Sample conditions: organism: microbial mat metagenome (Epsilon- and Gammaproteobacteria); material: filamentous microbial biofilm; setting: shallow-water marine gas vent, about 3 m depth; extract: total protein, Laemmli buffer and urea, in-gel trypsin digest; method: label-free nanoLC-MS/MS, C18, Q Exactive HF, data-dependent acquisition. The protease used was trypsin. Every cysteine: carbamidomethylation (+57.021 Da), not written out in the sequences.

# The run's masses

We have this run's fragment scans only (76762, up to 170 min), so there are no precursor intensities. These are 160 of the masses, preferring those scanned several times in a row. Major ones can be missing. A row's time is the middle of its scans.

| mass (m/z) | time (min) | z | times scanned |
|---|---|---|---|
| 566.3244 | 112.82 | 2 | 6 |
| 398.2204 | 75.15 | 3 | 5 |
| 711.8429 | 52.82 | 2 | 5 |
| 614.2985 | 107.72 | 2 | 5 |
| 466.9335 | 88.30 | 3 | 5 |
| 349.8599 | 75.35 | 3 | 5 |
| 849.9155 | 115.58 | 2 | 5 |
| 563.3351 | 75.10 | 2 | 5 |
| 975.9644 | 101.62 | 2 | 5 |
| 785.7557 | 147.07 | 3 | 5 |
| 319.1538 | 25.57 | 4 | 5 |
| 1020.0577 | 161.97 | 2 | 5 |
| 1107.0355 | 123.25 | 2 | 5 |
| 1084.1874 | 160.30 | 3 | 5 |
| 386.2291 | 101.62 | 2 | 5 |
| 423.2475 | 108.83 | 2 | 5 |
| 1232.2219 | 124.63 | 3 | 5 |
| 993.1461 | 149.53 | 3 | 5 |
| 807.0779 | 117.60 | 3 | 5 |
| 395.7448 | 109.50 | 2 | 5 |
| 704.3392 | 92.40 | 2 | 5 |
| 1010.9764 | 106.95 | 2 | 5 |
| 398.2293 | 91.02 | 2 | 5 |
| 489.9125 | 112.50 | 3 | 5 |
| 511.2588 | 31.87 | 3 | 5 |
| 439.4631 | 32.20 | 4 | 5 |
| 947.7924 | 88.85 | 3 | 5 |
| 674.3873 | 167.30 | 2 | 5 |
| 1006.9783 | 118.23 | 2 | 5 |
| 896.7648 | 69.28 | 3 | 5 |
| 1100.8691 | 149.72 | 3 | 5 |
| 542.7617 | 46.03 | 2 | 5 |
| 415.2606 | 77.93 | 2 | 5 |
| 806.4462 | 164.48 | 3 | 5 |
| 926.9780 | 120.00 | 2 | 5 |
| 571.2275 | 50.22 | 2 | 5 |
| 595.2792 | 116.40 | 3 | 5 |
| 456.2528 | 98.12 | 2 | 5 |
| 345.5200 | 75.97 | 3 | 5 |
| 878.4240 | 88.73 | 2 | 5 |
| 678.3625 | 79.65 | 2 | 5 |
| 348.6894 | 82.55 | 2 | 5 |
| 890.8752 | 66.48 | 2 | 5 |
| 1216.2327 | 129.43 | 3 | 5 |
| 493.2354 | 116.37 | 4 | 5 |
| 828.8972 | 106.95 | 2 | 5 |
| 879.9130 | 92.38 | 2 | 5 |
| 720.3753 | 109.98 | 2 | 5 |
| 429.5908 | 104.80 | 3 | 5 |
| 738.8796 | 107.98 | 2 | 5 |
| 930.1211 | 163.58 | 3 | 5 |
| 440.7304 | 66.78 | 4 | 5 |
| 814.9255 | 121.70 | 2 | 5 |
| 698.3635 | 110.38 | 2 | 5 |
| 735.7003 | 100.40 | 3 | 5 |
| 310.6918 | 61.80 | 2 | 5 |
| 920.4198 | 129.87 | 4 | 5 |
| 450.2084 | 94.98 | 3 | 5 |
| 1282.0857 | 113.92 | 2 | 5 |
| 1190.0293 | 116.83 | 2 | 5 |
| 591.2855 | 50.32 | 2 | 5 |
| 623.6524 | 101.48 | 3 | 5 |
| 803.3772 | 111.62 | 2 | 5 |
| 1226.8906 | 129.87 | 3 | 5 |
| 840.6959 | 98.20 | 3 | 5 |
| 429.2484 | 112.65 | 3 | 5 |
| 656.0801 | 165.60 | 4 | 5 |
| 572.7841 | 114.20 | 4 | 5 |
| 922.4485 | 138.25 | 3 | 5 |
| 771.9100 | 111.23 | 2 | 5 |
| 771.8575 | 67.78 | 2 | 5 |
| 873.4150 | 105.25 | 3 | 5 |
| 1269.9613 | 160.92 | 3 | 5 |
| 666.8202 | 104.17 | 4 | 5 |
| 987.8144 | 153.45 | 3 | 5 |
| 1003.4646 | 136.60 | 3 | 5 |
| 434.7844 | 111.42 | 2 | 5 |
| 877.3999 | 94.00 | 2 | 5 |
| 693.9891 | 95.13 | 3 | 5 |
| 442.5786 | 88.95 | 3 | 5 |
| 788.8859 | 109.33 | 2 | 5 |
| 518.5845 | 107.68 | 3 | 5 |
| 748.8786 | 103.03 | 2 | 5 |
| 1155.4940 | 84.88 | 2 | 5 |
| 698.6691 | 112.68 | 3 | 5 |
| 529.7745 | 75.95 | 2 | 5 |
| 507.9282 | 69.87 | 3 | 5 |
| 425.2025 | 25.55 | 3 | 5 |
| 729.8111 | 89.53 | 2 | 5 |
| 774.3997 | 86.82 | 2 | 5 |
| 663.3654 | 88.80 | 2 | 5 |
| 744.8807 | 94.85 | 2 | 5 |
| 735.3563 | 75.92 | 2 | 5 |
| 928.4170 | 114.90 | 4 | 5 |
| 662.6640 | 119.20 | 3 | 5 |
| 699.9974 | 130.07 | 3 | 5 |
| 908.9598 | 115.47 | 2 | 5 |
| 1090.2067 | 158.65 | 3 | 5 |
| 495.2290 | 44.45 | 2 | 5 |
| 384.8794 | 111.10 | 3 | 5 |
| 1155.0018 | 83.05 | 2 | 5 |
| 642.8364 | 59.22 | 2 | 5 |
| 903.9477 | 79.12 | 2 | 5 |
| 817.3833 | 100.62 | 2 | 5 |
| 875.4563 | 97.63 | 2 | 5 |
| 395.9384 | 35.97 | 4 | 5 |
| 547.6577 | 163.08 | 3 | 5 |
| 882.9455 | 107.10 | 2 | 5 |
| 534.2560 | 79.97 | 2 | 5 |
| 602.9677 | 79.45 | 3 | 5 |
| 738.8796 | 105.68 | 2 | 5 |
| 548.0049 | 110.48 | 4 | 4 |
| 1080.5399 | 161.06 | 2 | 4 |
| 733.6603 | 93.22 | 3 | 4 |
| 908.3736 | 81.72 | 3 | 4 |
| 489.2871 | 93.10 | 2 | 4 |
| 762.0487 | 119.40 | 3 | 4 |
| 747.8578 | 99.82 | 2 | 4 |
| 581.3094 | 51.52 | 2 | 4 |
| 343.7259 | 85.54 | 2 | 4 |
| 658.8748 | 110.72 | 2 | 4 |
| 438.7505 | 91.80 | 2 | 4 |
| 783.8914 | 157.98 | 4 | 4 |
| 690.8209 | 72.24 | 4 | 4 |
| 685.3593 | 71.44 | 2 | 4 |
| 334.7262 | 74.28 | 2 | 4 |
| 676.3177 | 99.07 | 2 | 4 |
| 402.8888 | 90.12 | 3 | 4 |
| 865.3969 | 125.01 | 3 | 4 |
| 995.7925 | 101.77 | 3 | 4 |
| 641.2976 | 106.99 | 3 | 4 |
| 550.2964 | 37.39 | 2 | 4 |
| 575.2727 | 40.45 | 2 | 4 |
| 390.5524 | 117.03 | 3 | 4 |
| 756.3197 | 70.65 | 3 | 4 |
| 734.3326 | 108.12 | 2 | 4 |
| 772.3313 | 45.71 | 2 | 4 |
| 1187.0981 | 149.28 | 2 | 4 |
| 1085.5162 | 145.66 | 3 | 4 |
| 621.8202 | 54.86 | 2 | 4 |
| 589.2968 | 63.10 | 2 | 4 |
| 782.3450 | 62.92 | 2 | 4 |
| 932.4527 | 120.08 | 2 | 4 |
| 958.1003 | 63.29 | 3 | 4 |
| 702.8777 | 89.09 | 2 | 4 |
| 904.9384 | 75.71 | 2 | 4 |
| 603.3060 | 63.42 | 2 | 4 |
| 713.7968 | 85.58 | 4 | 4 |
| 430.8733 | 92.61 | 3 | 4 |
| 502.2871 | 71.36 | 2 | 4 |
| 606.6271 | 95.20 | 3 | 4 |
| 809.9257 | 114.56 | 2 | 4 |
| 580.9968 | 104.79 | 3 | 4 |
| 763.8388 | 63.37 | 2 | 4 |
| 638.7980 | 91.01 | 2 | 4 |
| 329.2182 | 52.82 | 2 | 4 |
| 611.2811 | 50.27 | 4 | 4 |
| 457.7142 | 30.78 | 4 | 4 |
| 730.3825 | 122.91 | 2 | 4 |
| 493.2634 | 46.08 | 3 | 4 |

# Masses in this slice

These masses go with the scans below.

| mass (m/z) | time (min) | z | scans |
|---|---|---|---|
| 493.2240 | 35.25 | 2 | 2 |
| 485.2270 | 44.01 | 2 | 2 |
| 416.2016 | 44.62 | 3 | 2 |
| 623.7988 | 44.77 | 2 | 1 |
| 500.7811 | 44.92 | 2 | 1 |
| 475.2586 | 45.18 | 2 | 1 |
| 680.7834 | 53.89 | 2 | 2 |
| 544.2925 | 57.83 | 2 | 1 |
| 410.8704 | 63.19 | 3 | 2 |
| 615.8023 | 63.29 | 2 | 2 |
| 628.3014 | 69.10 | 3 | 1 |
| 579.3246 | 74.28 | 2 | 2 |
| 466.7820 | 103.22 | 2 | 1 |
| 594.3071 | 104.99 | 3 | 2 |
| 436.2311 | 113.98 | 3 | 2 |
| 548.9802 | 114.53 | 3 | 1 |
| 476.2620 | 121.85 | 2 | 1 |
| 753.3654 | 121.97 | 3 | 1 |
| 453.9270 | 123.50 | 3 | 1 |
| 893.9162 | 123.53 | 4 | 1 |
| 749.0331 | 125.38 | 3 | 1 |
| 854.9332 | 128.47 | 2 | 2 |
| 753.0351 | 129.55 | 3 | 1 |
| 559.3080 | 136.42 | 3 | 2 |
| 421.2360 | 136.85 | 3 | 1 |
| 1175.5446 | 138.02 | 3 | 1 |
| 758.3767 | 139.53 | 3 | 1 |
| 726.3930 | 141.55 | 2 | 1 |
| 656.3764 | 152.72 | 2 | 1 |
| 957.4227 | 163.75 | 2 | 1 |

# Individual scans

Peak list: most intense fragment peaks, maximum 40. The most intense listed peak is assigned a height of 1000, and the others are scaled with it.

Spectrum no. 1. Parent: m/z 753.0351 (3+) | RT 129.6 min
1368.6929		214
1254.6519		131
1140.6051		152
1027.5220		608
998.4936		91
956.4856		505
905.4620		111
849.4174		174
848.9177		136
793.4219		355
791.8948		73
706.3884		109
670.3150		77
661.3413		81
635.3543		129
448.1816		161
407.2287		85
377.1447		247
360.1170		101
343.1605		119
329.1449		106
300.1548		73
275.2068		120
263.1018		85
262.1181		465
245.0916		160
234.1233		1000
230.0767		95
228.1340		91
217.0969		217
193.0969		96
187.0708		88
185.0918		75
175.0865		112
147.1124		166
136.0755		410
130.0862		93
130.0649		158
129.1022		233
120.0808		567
ID: NFDALNDVNNLAYSASCIKK
Confidence: 99%
Peak identities: 120.0808 = imm. F, 129.1022 = y(1)-18, 130.0862 = y(1)-17, 136.0755 = imm. Y, 147.1124 = y(1), 187.0708 = int(DA), 228.1340 = int(LN), 230.0767 = int(ND), 234.1233 = a(2), 245.0916 = b(2)-17, 262.1181 = b(2), 263.1018 = int(FD), 275.2068 = y(2), 300.1548 = int(DAL), 329.1449 = int(NDV), 343.1605 = int(LND), 360.1170 = b(3)-17, 377.1447 = b(3), 448.1816 = b(4), 635.3543 = y(5), 706.3884 = y(6), 791.8948 = y(14)^2+, 793.4219 = y(7), 848.9177 = y(15)^2+, 849.4174 = y(15)^2+ M+1, 905.4620 = y(16)^2+, 956.4856 = y(8), 998.4936 = y(18)^2+, 1027.5220 = y(9), 1140.6051 = y(10), 1254.6519 = y(11), 1368.6929 = y(12)

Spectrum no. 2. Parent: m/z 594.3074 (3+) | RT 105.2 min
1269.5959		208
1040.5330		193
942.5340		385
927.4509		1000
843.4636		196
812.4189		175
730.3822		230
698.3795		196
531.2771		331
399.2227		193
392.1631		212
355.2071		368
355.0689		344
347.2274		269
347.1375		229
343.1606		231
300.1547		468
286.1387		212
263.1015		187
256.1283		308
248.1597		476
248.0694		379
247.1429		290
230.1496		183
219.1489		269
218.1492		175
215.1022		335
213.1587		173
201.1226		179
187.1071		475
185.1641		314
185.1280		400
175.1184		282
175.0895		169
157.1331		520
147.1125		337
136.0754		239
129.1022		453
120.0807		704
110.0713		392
ID: none found

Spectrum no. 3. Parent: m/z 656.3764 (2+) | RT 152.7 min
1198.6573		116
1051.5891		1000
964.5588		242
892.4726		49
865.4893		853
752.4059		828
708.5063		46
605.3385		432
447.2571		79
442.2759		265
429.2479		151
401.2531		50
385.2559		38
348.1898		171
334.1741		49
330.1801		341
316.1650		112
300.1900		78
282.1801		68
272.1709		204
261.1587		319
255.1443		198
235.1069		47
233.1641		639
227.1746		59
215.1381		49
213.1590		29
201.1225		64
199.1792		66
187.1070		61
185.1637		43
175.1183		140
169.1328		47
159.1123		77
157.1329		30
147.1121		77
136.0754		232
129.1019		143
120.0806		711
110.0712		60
ID: LFSVLFYGLPR
Confidence: 99%
Peak identities: 120.0806 = imm. F, 136.0754 = imm. Y, 159.1123 = int(SV-28), 175.1183 = y(1), 185.1637 = int(VL-28), 187.1070 = int(SV), 213.1590 = int(VL), 233.1641 = a(2), 235.1069 = int(FS), 255.1443 = y(2)-17, 261.1587 = b(2), 272.1709 = y(2), 282.1801 = int(SVL-18), 300.1900 = int(SVL), 316.1650 = int(FSV-18), 330.1801 = b(3)-18, 334.1741 = int(FSV), 348.1898 = b(3), 385.2559 = y(3), 429.2479 = b(4)-18, 442.2759 = y(4), 447.2571 = b(4), 605.3385 = y(5), 752.4059 = y(6), 865.4893 = y(7), 964.5588 = y(8), 1051.5891 = y(9), 1198.6573 = y(10)

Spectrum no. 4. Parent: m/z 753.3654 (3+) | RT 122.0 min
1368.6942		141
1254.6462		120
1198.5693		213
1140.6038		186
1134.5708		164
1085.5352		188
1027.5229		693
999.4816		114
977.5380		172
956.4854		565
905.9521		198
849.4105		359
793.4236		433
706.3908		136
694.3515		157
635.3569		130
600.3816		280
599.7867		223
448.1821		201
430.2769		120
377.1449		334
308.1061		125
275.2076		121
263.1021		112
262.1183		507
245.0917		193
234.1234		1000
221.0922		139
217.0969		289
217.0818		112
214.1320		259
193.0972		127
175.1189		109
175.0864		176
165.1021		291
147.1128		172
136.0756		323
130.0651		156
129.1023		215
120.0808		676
Relative to scan 1, the neutral mass is about 0.99 Da heavier. Recurring here: scan 1's y(5), y(6), y(7), y(8), y(9), y(10), y(11) and y(12). Moved by the same mass, divided by the ion's charge: scan 1's y(15)^2+ to 849.4105, y(16)^2+ to 905.9521.
ID: NFDALN(deam)DVNNLAYSASCIKK
Confidence: 90%
Peak identities: 120.0808 = imm. F, 129.1023 = y(1)-18, 136.0756 = imm. Y, 147.1128 = y(1), 234.1234 = a(2), 245.0917 = b(2)-17, 262.1183 = b(2), 263.1021 = int(FD), 275.2076 = y(2), 377.1449 = b(3), 448.1821 = b(4), 635.3569 = y(5), 706.3908 = y(6), 793.4236 = y(7), 849.4105 = y(15)^2+, 905.9521 = y(16)^2+, 956.4854 = y(8), 1027.5229 = y(9), 1140.6038 = y(10), 1254.6462 = y(11), 1368.6942 = y(12)

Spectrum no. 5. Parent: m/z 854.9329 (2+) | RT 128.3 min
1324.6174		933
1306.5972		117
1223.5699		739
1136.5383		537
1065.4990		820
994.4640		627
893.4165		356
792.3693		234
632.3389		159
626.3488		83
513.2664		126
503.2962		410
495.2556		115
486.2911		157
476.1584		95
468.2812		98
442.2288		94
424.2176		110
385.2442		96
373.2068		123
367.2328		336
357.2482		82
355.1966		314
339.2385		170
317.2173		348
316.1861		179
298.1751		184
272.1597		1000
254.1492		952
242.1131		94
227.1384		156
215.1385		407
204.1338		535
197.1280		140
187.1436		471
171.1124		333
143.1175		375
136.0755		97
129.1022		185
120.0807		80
ID: GITITSAATTCEWLGK
Confidence: 99%
Peak identities: 129.1022 = y(1)-18, 143.1175 = a(2), 171.1124 = b(2), 187.1436 = int(IT-28), 197.1280 = int(IT-18), 204.1338 = y(2), 215.1385 = int(IT), 254.1492 = b(3)-18, 272.1597 = b(3), 298.1751 = int(TIT-18), 316.1861 = int(TIT), 317.2173 = y(3), 357.2482 = a(4), 367.2328 = b(4)-18, 373.2068 = int(ITSA), 385.2442 = b(4), 468.2812 = b(5)-18, 476.1584 = int(CEW), 486.2911 = b(5), 503.2962 = y(4), 626.3488 = b(7)-18, 632.3389 = y(5), 792.3693 = y(6), 893.4165 = y(7), 994.4640 = y(8), 1065.4990 = y(9), 1136.5383 = y(10), 1223.5699 = y(11), 1306.5972 = y(12)-18, 1324.6174 = y(12)

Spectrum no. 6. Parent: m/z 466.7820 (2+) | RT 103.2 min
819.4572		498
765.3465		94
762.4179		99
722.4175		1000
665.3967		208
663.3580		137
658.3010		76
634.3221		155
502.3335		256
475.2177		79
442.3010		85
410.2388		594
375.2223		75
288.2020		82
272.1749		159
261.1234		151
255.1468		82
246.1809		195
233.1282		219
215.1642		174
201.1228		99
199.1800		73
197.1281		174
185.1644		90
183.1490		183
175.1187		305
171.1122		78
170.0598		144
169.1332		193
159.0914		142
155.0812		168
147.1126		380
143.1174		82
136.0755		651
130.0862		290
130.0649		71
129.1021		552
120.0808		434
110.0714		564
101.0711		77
ID: LPGYTILR
Confidence: 98%
Peak identities: 136.0755 = imm. Y, 155.0812 = int(PG), 175.1187 = y(1), 183.1490 = a(2), 288.2020 = y(2), 410.2388 = y(7)^2+, 502.3335 = y(4), 665.3967 = y(5), 722.4175 = y(6)

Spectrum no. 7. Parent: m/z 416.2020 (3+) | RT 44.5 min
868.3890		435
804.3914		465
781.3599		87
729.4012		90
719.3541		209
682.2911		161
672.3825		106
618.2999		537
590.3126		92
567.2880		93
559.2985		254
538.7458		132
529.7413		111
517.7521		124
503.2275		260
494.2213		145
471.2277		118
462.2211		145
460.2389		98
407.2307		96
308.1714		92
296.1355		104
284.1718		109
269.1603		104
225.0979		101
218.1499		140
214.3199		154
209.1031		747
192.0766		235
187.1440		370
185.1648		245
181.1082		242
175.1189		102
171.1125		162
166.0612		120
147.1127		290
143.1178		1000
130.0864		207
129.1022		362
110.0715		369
ID: AVAHSVCDM(ox)IK
Confidence: 99%
Peak identities: 110.0715 = imm. H, 129.1022 = y(1)-18, 130.0864 = y(1)-17, 143.1178 = a(2), 147.1127 = y(1), 171.1125 = b(2), 296.1355 = int(AHS), 308.1714 = int(VAH), 407.2307 = y(3), 471.2277 = y(8)-64^2+, 494.2213 = y(8)-18^2+, 503.2275 = y(8)^2+, 529.7413 = y(9)-18^2+, 538.7458 = y(9)^2+, 682.2911 = y(5), 781.3599 = y(6), 804.3914 = y(7)-64, 868.3890 = y(7)

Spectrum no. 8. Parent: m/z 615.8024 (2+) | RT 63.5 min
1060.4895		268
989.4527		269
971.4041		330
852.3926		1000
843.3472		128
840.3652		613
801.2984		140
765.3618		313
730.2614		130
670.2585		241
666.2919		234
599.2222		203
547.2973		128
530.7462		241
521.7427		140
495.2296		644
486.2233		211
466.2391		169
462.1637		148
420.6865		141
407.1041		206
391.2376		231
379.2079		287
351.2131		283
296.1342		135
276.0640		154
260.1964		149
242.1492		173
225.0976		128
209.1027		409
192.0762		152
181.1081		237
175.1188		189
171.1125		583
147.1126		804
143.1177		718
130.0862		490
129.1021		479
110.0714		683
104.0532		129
Against scan 7, the neutral mass is about 15.99 Da lighter. Recurring here: scan 7's b(2) and y(1). Moved by the same mass, divided by the ion's charge: scan 7's y(3) to 391.2376, y(5) to 666.2919, y(6) to 765.3618, y(7) to 852.3926, y(8)^2+ to 495.2296.
ID: AVAHSVCDMIK
Confidence: 99%
Peak identities: 104.0532 = imm. M, 110.0714 = imm. H, 129.1021 = y(1)-18, 130.0862 = y(1)-17, 143.1177 = a(2), 147.1126 = y(1), 171.1125 = b(2), 181.1081 = int(AH-28), 209.1027 = int(AH), 225.0976 = int(HS), 242.1492 = b(3), 260.1964 = y(2), 276.0640 = int(CD), 296.1342 = int(AHS), 351.2131 = a(4), 379.2079 = b(4), 391.2376 = y(3), 407.1041 = int(CDM), 420.6865 = b(8)^2+, 462.1637 = int(SVCD), 466.2391 = b(5), 486.2233 = y(8)-18^2+, 495.2296 = y(8)^2+, 521.7427 = y(9)-18^2+, 530.7462 = y(9)^2+, 547.2973 = b(6)-18, 666.2919 = y(5), 765.3618 = y(6), 840.3652 = b(8), 852.3926 = y(7), 971.4041 = b(9), 989.4527 = y(8), 1060.4895 = y(9)

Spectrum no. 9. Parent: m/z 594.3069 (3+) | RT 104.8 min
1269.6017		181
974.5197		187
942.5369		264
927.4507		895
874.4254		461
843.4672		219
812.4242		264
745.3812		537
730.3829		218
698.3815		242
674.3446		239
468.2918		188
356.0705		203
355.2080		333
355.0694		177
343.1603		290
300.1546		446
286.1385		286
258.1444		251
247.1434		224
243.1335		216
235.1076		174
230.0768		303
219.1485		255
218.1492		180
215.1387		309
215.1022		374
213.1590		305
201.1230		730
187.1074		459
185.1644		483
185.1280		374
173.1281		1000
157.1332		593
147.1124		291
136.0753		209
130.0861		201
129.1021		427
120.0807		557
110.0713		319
ID: not identified

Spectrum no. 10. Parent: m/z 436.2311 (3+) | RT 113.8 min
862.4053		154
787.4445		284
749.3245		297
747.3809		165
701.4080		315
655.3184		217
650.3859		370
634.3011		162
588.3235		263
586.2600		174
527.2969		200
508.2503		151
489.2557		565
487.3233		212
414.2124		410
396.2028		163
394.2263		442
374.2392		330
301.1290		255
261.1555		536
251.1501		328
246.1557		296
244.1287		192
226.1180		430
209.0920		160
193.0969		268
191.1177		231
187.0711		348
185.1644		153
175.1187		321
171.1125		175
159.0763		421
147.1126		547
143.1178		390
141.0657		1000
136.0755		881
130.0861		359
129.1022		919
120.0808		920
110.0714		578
ID: ADGYLHYILNK
Confidence: 99%
Peak identities: 110.0714 = imm. H, 129.1022 = y(1)-18, 130.0861 = y(1)-17, 136.0755 = imm. Y, 147.1126 = y(1), 159.0763 = a(2), 187.0711 = b(2), 244.1287 = y(2)-17, 261.1555 = y(2), 374.2392 = y(3), 394.2263 = y(6)^2+, 414.2124 = int(YLH), 487.3233 = y(4), 527.2969 = int(LHYI), 650.3859 = y(5), 787.4445 = y(6)

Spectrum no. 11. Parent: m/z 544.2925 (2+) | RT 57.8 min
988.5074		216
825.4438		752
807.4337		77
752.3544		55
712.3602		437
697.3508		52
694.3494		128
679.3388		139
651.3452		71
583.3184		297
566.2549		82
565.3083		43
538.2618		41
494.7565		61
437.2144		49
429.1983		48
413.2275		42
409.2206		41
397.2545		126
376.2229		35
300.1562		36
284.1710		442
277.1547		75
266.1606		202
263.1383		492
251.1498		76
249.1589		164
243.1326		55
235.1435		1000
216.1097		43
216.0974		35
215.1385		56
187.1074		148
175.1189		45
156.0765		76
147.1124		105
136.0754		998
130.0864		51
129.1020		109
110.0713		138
ID: VYLEGEIHK
Confidence: 99%
Peak identities: 110.0713 = imm. H, 129.1020 = y(1)-18, 130.0864 = y(1)-17, 136.0754 = imm. Y, 147.1124 = y(1), 215.1385 = int(LE-28), 235.1435 = a(2), 243.1326 = int(LE), 249.1589 = int(YL-28), 251.1498 = int(IH), 263.1383 = b(2), 266.1606 = y(2)-18, 277.1547 = int(YL), 284.1710 = y(2), 300.1562 = int(LEG), 376.2229 = b(3), 397.2545 = y(3), 413.2275 = y(7)^2+, 429.1983 = int(LEGE), 437.2144 = int(GEIH), 494.7565 = y(8)^2+, 565.3083 = y(5)-18, 583.3184 = y(5), 694.3494 = y(6)-18, 712.3602 = y(6), 807.4337 = y(7)-18, 825.4438 = y(7), 988.5074 = y(8)

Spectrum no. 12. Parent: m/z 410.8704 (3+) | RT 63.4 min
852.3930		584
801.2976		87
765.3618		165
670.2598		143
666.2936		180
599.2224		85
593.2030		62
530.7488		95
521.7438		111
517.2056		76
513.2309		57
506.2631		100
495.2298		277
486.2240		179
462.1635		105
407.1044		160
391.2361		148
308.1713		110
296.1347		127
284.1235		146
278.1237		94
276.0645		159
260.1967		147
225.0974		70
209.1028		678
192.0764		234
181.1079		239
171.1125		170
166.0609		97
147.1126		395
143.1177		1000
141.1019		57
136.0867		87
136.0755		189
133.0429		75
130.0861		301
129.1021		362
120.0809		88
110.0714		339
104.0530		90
The same neutral mass as scan 8, at another charge and at about the same time. The peaks in common include that scan's y(1), y(2), y(3), y(5), y(6), y(7), y(8)^2+ and y(9)^2+.
ID: AVAHSVCDMIK
Confidence: 99%
Peak identities: 104.0530 = imm. M, 110.0714 = imm. H, 129.1021 = y(1)-18, 130.0861 = y(1)-17, 133.0429 = imm. C(cam), 143.1177 = a(2), 147.1126 = y(1), 171.1125 = b(2), 181.1079 = int(AH-28), 209.1028 = int(AH), 225.0974 = int(HS), 260.1967 = y(2), 276.0645 = int(CD), 278.1237 = int(AHS-18), 296.1347 = int(AHS), 308.1713 = int(VAH), 391.2361 = y(3), 407.1044 = int(CDM), 462.1635 = int(SVCD), 486.2240 = y(8)-18^2+, 495.2298 = y(8)^2+, 506.2631 = y(4), 521.7438 = y(9)-18^2+, 530.7488 = y(9)^2+, 666.2936 = y(5), 765.3618 = y(6), 852.3930 = y(7)

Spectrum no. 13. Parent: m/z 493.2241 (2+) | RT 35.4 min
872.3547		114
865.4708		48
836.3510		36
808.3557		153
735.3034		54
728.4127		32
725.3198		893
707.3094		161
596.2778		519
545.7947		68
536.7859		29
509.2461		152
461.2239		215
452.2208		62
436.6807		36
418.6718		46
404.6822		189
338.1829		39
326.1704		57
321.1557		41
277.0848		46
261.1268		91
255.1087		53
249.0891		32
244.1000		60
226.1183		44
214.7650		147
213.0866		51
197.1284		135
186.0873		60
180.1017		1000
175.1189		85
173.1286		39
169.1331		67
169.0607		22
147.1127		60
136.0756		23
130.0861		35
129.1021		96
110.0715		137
ID: LM(ox)ESGNYR
Confidence: 99%
Peak identities: 136.0756 = imm. Y, 175.1189 = y(1), 197.1284 = b(2)-64, 249.0891 = int(M(ox)E-28), 261.1268 = b(2), 277.0848 = int(M(ox)E), 321.1557 = y(2)-17, 326.1704 = b(3)-64, 338.1829 = y(2), 404.6822 = y(7)-64^2+, 436.6807 = y(7)^2+, 452.2208 = y(3), 461.2239 = precursor-64^2+, 509.2461 = y(4), 596.2778 = y(5), 707.3094 = y(6)-18, 725.3198 = y(6), 808.3557 = y(7)-64, 872.3547 = y(7)

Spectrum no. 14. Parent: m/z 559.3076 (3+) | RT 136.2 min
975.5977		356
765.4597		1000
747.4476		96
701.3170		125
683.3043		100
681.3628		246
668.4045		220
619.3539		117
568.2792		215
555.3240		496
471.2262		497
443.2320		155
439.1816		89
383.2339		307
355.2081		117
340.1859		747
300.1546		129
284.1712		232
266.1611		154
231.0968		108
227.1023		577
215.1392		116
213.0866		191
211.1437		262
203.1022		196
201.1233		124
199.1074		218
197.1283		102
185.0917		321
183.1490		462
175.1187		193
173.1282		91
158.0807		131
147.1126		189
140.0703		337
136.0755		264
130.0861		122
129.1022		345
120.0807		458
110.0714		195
ID: ETPELMPLPISLAHK
Confidence: 99%
Peak identities: 110.0714 = imm. H, 129.1022 = y(1)-18, 130.0861 = y(1)-17, 147.1126 = y(1), 173.1282 = int(IS-28), 183.1490 = int(PL-28), 199.1074 = int(TP), 201.1233 = int(IS), 203.1022 = a(2), 211.1437 = int(PL), 213.0866 = b(2)-18, 227.1023 = int(PE), 231.0968 = b(2), 266.1611 = y(2)-18, 284.1712 = y(2), 300.1546 = a(3), 340.1859 = int(PEL), 355.2081 = y(3), 383.2339 = y(7)^2+, 439.1816 = b(4)-18, 471.2262 = int(PELM), 555.3240 = y(5), 568.2792 = int(PELMP), 619.3539 = int(PISLAH), 668.4045 = y(6), 681.3628 = int(PELMPL), 683.3043 = b(6)-18, 701.3170 = b(6), 747.4476 = y(7)-18, 765.4597 = y(7), 975.5977 = y(9)

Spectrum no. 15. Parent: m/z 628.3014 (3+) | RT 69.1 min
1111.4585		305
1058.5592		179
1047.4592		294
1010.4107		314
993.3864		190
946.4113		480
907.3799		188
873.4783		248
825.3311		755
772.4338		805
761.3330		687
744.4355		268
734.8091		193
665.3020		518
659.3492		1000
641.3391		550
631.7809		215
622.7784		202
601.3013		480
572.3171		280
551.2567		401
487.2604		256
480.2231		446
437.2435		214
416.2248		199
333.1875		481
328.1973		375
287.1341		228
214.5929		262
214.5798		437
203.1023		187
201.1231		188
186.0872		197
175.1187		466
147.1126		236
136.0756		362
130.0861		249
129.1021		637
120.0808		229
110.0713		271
ID: KGAAPFSITGQCNAM(ox)GTR
Confidence: 99%
Peak identities: 120.0808 = b(3)-18^2+, 175.1187 = y(1), 186.0872 = int(GQ), 201.1231 = int(SI), 287.1341 = int(TGQ), 328.1973 = b(4), 333.1875 = y(3), 416.2248 = y(4)-64, 437.2435 = b(9)^2+, 480.2231 = y(4), 487.2604 = y(5)-64, 551.2567 = y(5), 572.3171 = b(6), 601.3013 = y(6)-64, 641.3391 = b(7)-18, 659.3492 = b(7), 665.3020 = y(6), 744.4355 = a(8), 761.3330 = y(7)-64, 772.4338 = b(8), 825.3311 = y(7), 873.4783 = b(9), 946.4113 = y(9)-64, 993.3864 = y(9)-17, 1010.4107 = y(9), 1047.4592 = y(10)-64, 1058.5592 = b(11), 1111.4585 = y(10)

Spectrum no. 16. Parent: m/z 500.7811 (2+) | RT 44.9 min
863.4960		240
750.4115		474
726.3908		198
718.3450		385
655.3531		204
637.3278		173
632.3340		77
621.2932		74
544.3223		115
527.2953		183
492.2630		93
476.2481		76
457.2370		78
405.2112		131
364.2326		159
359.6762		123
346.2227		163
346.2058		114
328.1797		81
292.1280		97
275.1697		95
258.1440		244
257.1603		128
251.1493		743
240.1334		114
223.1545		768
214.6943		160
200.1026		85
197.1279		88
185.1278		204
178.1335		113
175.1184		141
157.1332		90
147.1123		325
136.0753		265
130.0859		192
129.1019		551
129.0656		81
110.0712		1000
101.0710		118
ID: HLLYQAQK
Confidence: 99%
Peak identities: 101.0710 = imm. Q, 110.0712 = imm. H, 129.1019 = y(1)-18, 130.0859 = y(1)-17, 136.0753 = imm. Y, 147.1123 = y(1), 200.1026 = int(QA), 223.1545 = a(2), 251.1493 = b(2), 257.1603 = y(2)-18, 258.1440 = y(2)-17, 275.1697 = y(2), 292.1280 = int(YQ), 328.1797 = b(5)^2+, 346.2058 = y(3), 346.2227 = b(3)-18, 364.2326 = b(3), 405.2112 = int(LYQ), 457.2370 = y(4)-17, 476.2481 = int(LYQA), 492.2630 = precursor-17^2+, 527.2953 = b(4), 637.3278 = y(5), 655.3531 = b(5), 726.3908 = b(6), 750.4115 = y(6), 863.4960 = y(7)

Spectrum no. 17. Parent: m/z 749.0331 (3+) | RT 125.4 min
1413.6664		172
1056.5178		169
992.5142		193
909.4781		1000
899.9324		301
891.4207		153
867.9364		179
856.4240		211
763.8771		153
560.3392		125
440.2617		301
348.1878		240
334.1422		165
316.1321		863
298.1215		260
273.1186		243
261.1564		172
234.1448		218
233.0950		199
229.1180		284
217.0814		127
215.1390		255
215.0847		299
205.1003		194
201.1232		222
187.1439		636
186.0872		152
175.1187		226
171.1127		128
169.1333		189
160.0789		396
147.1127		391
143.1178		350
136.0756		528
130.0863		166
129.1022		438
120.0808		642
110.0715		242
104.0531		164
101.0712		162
ID: MTTISGQLDELM(ox)PHDLVNSK
Confidence: 99%
Peak identities: 101.0712 = imm. Q, 104.0531 = imm. M, 110.0715 = imm. H, 129.1022 = y(1)-18, 130.0863 = y(1)-17, 147.1127 = y(1), 186.0872 = int(GQ), 187.1439 = int(TI-28), 201.1232 = int(IS), 205.1003 = a(2), 215.0847 = b(2)-18, 215.1390 = int(TI), 229.1180 = int(LD), 233.0950 = b(2), 234.1448 = y(2), 273.1186 = int(SGQ), 316.1321 = b(3)-18, 334.1422 = b(3), 348.1878 = y(3), 560.3392 = y(5), 763.8771 = y(13)^2+, 856.4240 = y(15)^2+, 909.4781 = y(8), 992.5142 = y(9)-64, 1056.5178 = y(9), 1413.6664 = y(12)

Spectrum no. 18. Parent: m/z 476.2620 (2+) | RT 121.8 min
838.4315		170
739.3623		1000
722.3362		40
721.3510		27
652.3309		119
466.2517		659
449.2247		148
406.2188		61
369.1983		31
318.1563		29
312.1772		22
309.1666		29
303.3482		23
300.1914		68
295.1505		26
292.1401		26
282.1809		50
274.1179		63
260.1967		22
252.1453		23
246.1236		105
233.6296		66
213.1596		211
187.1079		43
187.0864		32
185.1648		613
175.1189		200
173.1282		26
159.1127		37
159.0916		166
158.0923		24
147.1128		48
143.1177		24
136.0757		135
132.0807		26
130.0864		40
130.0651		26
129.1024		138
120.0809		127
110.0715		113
ID: IVSWPGHR
Confidence: 99%
Peak identities: 110.0715 = imm. H, 158.0923 = y(1)-17, 159.0916 = imm. W, 159.1127 = int(VS-28), 175.1189 = y(1), 185.1648 = a(2), 187.1079 = int(VS), 213.1596 = b(2), 233.6296 = y(4)^2+, 246.1236 = int(SW-28), 274.1179 = int(SW), 282.1809 = b(3)-18, 292.1401 = int(PGH), 295.1505 = y(2)-17, 300.1914 = b(3), 312.1772 = y(2), 318.1563 = y(5)-17^2+, 369.1983 = y(3), 449.2247 = y(4)-17, 466.2517 = y(4), 652.3309 = y(5), 721.3510 = y(6)-18, 722.3362 = y(6)-17, 739.3623 = y(6), 838.4315 = y(7)

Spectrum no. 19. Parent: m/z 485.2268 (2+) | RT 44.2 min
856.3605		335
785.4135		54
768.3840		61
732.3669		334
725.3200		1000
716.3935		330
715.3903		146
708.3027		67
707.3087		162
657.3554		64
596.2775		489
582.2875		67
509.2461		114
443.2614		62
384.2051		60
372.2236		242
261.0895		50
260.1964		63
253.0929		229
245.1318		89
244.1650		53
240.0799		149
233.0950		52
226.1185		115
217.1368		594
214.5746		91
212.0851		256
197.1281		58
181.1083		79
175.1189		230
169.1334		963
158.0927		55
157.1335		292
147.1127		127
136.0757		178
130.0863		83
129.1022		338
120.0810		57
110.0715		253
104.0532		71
Relative to scan 13, this peptide measures about 15.99 Da lighter. The peaks in common include scan 13's y(1), y(4), y(5) and y(6). Shifted by that mass: that scan's b(2) to 245.1318, y(7) to 856.3605.
ID: LMESGNYR
Confidence: 99%
Peak identities: 104.0532 = imm. M, 136.0757 = imm. Y, 158.0927 = y(1)-17, 175.1189 = y(1), 217.1368 = a(2), 233.0950 = int(ME-28), 245.1318 = b(2), 261.0895 = int(ME), 509.2461 = y(4), 596.2775 = y(5), 707.3087 = y(6)-18, 725.3200 = y(6), 856.3605 = y(7)

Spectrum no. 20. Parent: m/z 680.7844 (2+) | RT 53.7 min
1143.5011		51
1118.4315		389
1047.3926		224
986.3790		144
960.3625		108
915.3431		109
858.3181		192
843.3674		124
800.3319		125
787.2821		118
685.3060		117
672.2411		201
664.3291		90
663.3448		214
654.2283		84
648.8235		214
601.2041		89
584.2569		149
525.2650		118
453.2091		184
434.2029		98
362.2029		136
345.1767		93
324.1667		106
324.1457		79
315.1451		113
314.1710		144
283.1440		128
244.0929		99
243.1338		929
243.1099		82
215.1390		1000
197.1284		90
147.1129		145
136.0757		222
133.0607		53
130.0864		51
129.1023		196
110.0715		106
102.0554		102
ID: unidentified

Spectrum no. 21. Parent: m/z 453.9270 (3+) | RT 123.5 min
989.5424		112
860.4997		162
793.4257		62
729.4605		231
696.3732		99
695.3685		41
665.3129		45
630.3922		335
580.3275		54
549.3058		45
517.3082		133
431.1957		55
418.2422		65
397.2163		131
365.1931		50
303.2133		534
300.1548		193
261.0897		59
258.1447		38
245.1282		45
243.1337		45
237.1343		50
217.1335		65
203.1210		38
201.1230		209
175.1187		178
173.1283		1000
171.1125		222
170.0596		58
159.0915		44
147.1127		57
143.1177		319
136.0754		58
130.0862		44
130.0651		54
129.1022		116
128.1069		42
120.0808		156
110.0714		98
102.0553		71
ID: unknown

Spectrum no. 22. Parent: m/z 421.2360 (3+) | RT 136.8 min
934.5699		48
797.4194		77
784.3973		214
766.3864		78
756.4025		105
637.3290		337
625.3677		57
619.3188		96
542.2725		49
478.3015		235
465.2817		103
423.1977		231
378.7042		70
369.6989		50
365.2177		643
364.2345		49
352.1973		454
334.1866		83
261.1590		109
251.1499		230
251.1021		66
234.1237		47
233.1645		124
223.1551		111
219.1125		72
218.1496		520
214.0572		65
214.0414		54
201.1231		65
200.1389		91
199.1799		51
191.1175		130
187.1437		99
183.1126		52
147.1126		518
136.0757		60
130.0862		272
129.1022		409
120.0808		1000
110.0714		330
ID: no peptide assigned

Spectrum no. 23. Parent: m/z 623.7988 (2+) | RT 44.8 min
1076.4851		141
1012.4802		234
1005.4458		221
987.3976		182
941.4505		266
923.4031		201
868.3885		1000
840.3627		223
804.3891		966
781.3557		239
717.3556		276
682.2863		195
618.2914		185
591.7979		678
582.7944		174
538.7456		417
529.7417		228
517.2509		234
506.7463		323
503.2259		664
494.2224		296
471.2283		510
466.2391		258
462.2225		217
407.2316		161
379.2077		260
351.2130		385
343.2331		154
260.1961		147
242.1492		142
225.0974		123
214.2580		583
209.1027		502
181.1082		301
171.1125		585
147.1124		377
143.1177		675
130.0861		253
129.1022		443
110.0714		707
The same neutral mass as scan 7, in a different charge state and at about the same time. The peaks in common include scan 7's b(2), y(1), y(3), y(5), y(6), y(7), y(8)^2+ and y(9)^2+.
ID: AVAHSVCDM(ox)IK
Confidence: 99%
Peak identities: 110.0714 = imm. H, 129.1022 = y(1)-18, 130.0861 = y(1)-17, 143.1177 = a(2), 147.1124 = y(1), 171.1125 = b(2), 181.1082 = int(AH-28), 209.1027 = int(AH), 225.0974 = int(HS), 242.1492 = b(3), 260.1961 = y(2), 343.2331 = y(3)-64, 351.2130 = a(4), 379.2077 = b(4), 407.2316 = y(3), 466.2391 = b(5), 471.2283 = y(8)-64^2+, 494.2224 = y(8)-18^2+, 503.2259 = y(8)^2+, 506.7463 = y(9)-64^2+, 529.7417 = y(9)-18^2+, 538.7456 = y(9)^2+, 591.7979 = precursor-64^2+, 618.2914 = y(5)-64, 682.2863 = y(5), 717.3556 = y(6)-64, 781.3557 = y(6), 804.3891 = y(7)-64, 840.3627 = b(8), 868.3885 = y(7), 923.4031 = b(9)-64, 941.4505 = y(8)-64, 987.3976 = b(9), 1005.4458 = y(8), 1012.4802 = y(9)-64, 1076.4851 = y(9)

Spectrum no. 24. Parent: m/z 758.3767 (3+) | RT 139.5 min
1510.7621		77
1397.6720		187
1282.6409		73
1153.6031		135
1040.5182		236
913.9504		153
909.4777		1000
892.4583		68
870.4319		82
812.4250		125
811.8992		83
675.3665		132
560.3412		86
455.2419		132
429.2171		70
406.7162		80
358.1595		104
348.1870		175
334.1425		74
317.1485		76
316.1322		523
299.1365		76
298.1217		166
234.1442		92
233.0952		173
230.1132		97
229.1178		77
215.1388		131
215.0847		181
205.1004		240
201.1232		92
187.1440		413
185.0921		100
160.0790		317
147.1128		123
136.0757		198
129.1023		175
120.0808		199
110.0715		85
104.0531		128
ID: unassigned

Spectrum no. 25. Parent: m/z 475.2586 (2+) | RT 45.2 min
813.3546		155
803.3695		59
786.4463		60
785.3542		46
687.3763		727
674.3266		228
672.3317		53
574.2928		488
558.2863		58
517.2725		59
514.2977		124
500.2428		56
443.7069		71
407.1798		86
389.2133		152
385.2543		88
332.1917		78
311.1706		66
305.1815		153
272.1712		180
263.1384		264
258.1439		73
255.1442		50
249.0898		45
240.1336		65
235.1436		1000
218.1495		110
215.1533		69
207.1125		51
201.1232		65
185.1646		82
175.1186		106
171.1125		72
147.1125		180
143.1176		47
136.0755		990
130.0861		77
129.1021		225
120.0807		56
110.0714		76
ID: YVIGQGNAK
Confidence: 99%
Peak identities: 129.1021 = y(1)-18, 130.0861 = y(1)-17, 136.0755 = imm. Y, 143.1176 = int(IG-28), 147.1125 = y(1), 171.1125 = int(IG), 201.1232 = y(2)-17, 218.1495 = y(2), 235.1436 = a(2), 263.1384 = b(2), 332.1917 = y(3), 389.2133 = y(4), 500.2428 = y(5)-17, 517.2725 = y(5), 574.2928 = y(6), 687.3763 = y(7), 786.4463 = y(8)

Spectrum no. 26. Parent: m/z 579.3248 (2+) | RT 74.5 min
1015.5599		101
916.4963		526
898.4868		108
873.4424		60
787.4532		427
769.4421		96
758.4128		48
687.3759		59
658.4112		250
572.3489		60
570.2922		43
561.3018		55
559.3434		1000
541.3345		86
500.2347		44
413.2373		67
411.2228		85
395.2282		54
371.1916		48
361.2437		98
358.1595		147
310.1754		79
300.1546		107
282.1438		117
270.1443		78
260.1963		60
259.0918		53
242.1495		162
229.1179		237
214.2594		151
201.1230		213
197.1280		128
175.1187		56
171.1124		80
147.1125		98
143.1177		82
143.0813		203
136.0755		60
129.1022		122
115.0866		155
ID: AAVEEVPTTLK
Confidence: 99%
Peak identities: 115.0866 = a(2), 129.1022 = y(1)-18, 143.0813 = b(2), 143.1177 = int(AV-28), 147.1125 = y(1), 171.1124 = int(AV), 197.1280 = int(VP), 201.1230 = int(VE-28), 229.1179 = int(VE), 242.1495 = b(3), 259.0918 = int(EE), 260.1963 = y(2), 282.1438 = int(AVE-18), 300.1546 = int(AVE), 358.1595 = int(VEE), 361.2437 = y(3), 371.1916 = b(4), 413.2373 = int(PTTL), 500.2347 = b(5), 541.3345 = y(5)-18, 559.3434 = y(5), 658.4112 = y(6), 769.4421 = y(7)-18, 787.4532 = y(7), 898.4868 = y(8)-18, 916.4963 = y(8), 1015.5599 = y(9)

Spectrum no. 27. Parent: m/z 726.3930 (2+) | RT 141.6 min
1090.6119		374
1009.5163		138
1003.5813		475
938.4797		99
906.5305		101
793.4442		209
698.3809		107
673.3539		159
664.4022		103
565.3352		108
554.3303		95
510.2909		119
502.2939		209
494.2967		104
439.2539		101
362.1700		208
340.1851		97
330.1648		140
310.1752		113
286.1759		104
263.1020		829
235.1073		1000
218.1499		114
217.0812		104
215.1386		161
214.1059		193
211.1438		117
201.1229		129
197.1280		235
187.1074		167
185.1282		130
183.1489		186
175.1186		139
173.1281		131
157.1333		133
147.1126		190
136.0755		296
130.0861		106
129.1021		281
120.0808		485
ID: DFVSPIEVAYIAK
Confidence: 99%
Peak identities: 120.0808 = imm. F, 129.1021 = y(1)-18, 130.0861 = y(1)-17, 136.0755 = imm. Y, 147.1126 = y(1), 157.1333 = int(IA-28), 183.1489 = int(PI-28), 185.1282 = int(IA), 187.1074 = int(VS), 201.1229 = y(2)-17, 211.1438 = int(PI), 218.1499 = y(2), 235.1073 = a(2), 263.1020 = b(2), 340.1851 = int(PIE), 362.1700 = b(3), 439.2539 = int(PIEV), 494.2967 = y(4), 502.2939 = y(9)^2+, 510.2909 = int(PIEVA), 565.3352 = y(5), 664.4022 = y(6), 673.3539 = int(PIEVAY), 793.4442 = y(7), 906.5305 = y(8), 1003.5813 = y(9), 1090.6119 = y(10)

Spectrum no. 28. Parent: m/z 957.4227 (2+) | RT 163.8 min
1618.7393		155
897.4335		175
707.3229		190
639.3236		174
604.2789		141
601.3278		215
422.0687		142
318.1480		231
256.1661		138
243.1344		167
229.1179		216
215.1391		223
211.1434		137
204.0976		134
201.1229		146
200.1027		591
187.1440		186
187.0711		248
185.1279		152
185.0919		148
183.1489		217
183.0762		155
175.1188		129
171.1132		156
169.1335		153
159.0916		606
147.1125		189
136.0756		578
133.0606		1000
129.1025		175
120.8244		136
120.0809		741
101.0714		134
ID: no confident match

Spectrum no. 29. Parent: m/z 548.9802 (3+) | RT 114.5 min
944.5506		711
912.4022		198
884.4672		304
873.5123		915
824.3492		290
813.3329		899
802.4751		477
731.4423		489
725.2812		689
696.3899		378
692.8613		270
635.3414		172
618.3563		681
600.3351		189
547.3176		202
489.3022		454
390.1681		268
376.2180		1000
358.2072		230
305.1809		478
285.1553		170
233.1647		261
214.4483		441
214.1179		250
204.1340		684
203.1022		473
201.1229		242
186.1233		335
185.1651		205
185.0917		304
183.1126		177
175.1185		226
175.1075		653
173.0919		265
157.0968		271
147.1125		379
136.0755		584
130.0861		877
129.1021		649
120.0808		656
ID: TTTAVNLAAALAQSGKK
Confidence: 99%
Peak identities: 129.1021 = y(1)-18, 130.0861 = y(1)-17, 147.1125 = y(1), 175.1075 = a(2), 185.0917 = b(2)-18, 203.1022 = b(2), 214.1179 = int(AAA), 285.1553 = int(AVN), 547.3176 = y(5), 618.3563 = y(6), 731.4423 = y(7), 802.4751 = y(8), 873.5123 = y(9), 944.5506 = y(10)

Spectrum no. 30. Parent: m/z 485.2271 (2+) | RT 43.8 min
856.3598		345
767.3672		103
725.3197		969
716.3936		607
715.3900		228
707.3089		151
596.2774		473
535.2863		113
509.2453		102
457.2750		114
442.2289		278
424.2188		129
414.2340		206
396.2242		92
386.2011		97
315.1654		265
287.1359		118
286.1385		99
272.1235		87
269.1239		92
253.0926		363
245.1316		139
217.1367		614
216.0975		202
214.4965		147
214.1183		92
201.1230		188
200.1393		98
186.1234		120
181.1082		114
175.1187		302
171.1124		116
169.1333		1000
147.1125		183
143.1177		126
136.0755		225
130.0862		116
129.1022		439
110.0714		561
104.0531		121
The same precursor as scan 19 and at about the same time. Recurring here: scan 19's b(2), y(1), y(4), y(5), y(6) and y(7).
ID: LMESGNYR
Confidence: 99%
Peak identities: 104.0531 = imm. M, 136.0755 = imm. Y, 175.1187 = y(1), 217.1367 = a(2), 245.1316 = b(2), 509.2453 = y(4), 596.2774 = y(5), 707.3089 = y(6)-18, 725.3197 = y(6), 856.3598 = y(7)

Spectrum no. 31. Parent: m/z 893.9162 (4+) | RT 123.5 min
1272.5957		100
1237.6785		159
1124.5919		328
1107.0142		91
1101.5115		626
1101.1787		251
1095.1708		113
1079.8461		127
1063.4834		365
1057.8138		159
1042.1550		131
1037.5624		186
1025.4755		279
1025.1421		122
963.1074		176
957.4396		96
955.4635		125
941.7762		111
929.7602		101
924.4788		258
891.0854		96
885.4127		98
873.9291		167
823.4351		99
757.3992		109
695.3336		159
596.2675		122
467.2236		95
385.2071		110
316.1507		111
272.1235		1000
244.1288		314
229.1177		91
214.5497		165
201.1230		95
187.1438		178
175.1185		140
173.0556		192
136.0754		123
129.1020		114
ID: DGVLDSVTDQDSKDSTYSM(ox)SSTLSLTKVEYER
Confidence: 99%
Peak identities: 136.0754 = imm. Y, 173.0556 = b(2), 175.1185 = y(1), 201.1230 = int(VT), 229.1177 = int(LD), 244.1288 = a(3), 272.1235 = b(3), 316.1507 = int(LDS), 385.2071 = b(4), 467.2236 = y(3), 596.2675 = y(4), 695.3336 = y(5), 823.4351 = y(6), 873.9291 = y(15)^2+, 891.0854 = y(23)^3+, 924.4788 = y(7), 955.4635 = y(16)^2+, 963.1074 = y(25)^3+, 1025.1421 = y(27)^3+, 1025.4755 = y(27)^3+ M+1, 1037.5624 = y(8), 1063.4834 = y(28)^3+, 1101.1787 = y(29)^3+, 1101.5115 = y(29)^3+ M+1, 1107.0142 = y(19)^2+, 1124.5919 = y(9), 1237.6785 = y(10)

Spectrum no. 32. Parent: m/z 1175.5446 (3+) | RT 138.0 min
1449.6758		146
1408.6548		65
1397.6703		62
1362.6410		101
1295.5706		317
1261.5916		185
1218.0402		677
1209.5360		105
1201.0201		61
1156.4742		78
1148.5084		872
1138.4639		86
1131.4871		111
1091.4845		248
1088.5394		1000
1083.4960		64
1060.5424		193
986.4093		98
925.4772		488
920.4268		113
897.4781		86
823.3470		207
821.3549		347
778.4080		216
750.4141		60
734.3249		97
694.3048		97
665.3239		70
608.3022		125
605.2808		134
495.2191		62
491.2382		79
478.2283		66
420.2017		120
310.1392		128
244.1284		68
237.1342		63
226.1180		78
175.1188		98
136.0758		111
ID: HVEELGLFYPPDPASEEYSTLGGNVSENAGGMR picked at isotope +2
Confidence: 99%
Peak identities: 136.0758 = imm. Y, 175.1188 = y(1), 237.1342 = b(2), 310.1392 = int(PPD), 420.2017 = y(4), 478.2283 = int(PPDPA), 491.2382 = y(5), 495.2191 = b(4), 605.2808 = y(6), 608.3022 = b(5), 665.3239 = b(6), 734.3249 = y(7), 750.4141 = a(7), 778.4080 = b(7), 821.3549 = y(8), 897.4781 = a(8), 920.4268 = y(9), 925.4772 = b(8), 1060.5424 = a(9), 1088.5394 = b(9), 1091.4845 = y(11), 1131.4871 = y(12)-17, 1148.5084 = y(12), 1209.5360 = y(24)-17^2+, 1218.0402 = y(24)^2+, 1261.5916 = y(13), 1362.6410 = y(14), 1397.6703 = b(12), 1449.6758 = y(15)

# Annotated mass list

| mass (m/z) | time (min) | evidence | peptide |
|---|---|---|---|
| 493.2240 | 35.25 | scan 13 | LM(ox)ESGNYR |
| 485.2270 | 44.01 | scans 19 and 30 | LMESGNYR |
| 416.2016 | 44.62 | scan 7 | AVAHSVCDM(ox)IK |
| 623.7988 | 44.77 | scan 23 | AVAHSVCDM(ox)IK |
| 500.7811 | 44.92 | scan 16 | HLLYQAQK |
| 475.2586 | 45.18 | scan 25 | YVIGQGNAK |
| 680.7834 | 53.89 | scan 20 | unlabelled |
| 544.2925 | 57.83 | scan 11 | VYLEGEIHK |
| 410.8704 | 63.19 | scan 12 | AVAHSVCDMIK |
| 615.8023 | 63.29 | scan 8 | AVAHSVCDMIK |
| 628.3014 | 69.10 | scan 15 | KGAAPFSITGQCNAM(ox)GTR |
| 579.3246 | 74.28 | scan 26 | AAVEEVPTTLK |
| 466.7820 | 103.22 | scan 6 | LPGYTILR |
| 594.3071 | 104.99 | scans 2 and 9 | unlabelled |
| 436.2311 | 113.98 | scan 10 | ADGYLHYILNK |
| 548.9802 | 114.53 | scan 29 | TTTAVNLAAALAQSGKK |
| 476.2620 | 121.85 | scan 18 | IVSWPGHR |
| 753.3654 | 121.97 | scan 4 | NFDALN(deam)DVNNLAYSASCIKK |
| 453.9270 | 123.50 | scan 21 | unlabelled |
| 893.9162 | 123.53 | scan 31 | DGVLDSVTDQDSKDSTYSM(ox)SSTLSLTKVEYER |
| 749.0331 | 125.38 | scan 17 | MTTISGQLDELM(ox)PHDLVNSK |
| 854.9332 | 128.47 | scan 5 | GITITSAATTCEWLGK |
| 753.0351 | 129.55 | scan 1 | NFDALNDVNNLAYSASCIKK |
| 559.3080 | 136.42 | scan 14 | ETPELMPLPISLAHK |
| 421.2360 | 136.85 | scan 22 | unlabelled |
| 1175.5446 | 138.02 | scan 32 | HVEELGLFYPPDPASEEYSTLGGNVSENAGGMR picked at isotope +2 |
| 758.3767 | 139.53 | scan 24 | unlabelled |
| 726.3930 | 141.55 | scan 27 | DFVSPIEVAYIAK |
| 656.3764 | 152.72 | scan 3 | LFSVLFYGLPR |
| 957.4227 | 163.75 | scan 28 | unlabelled |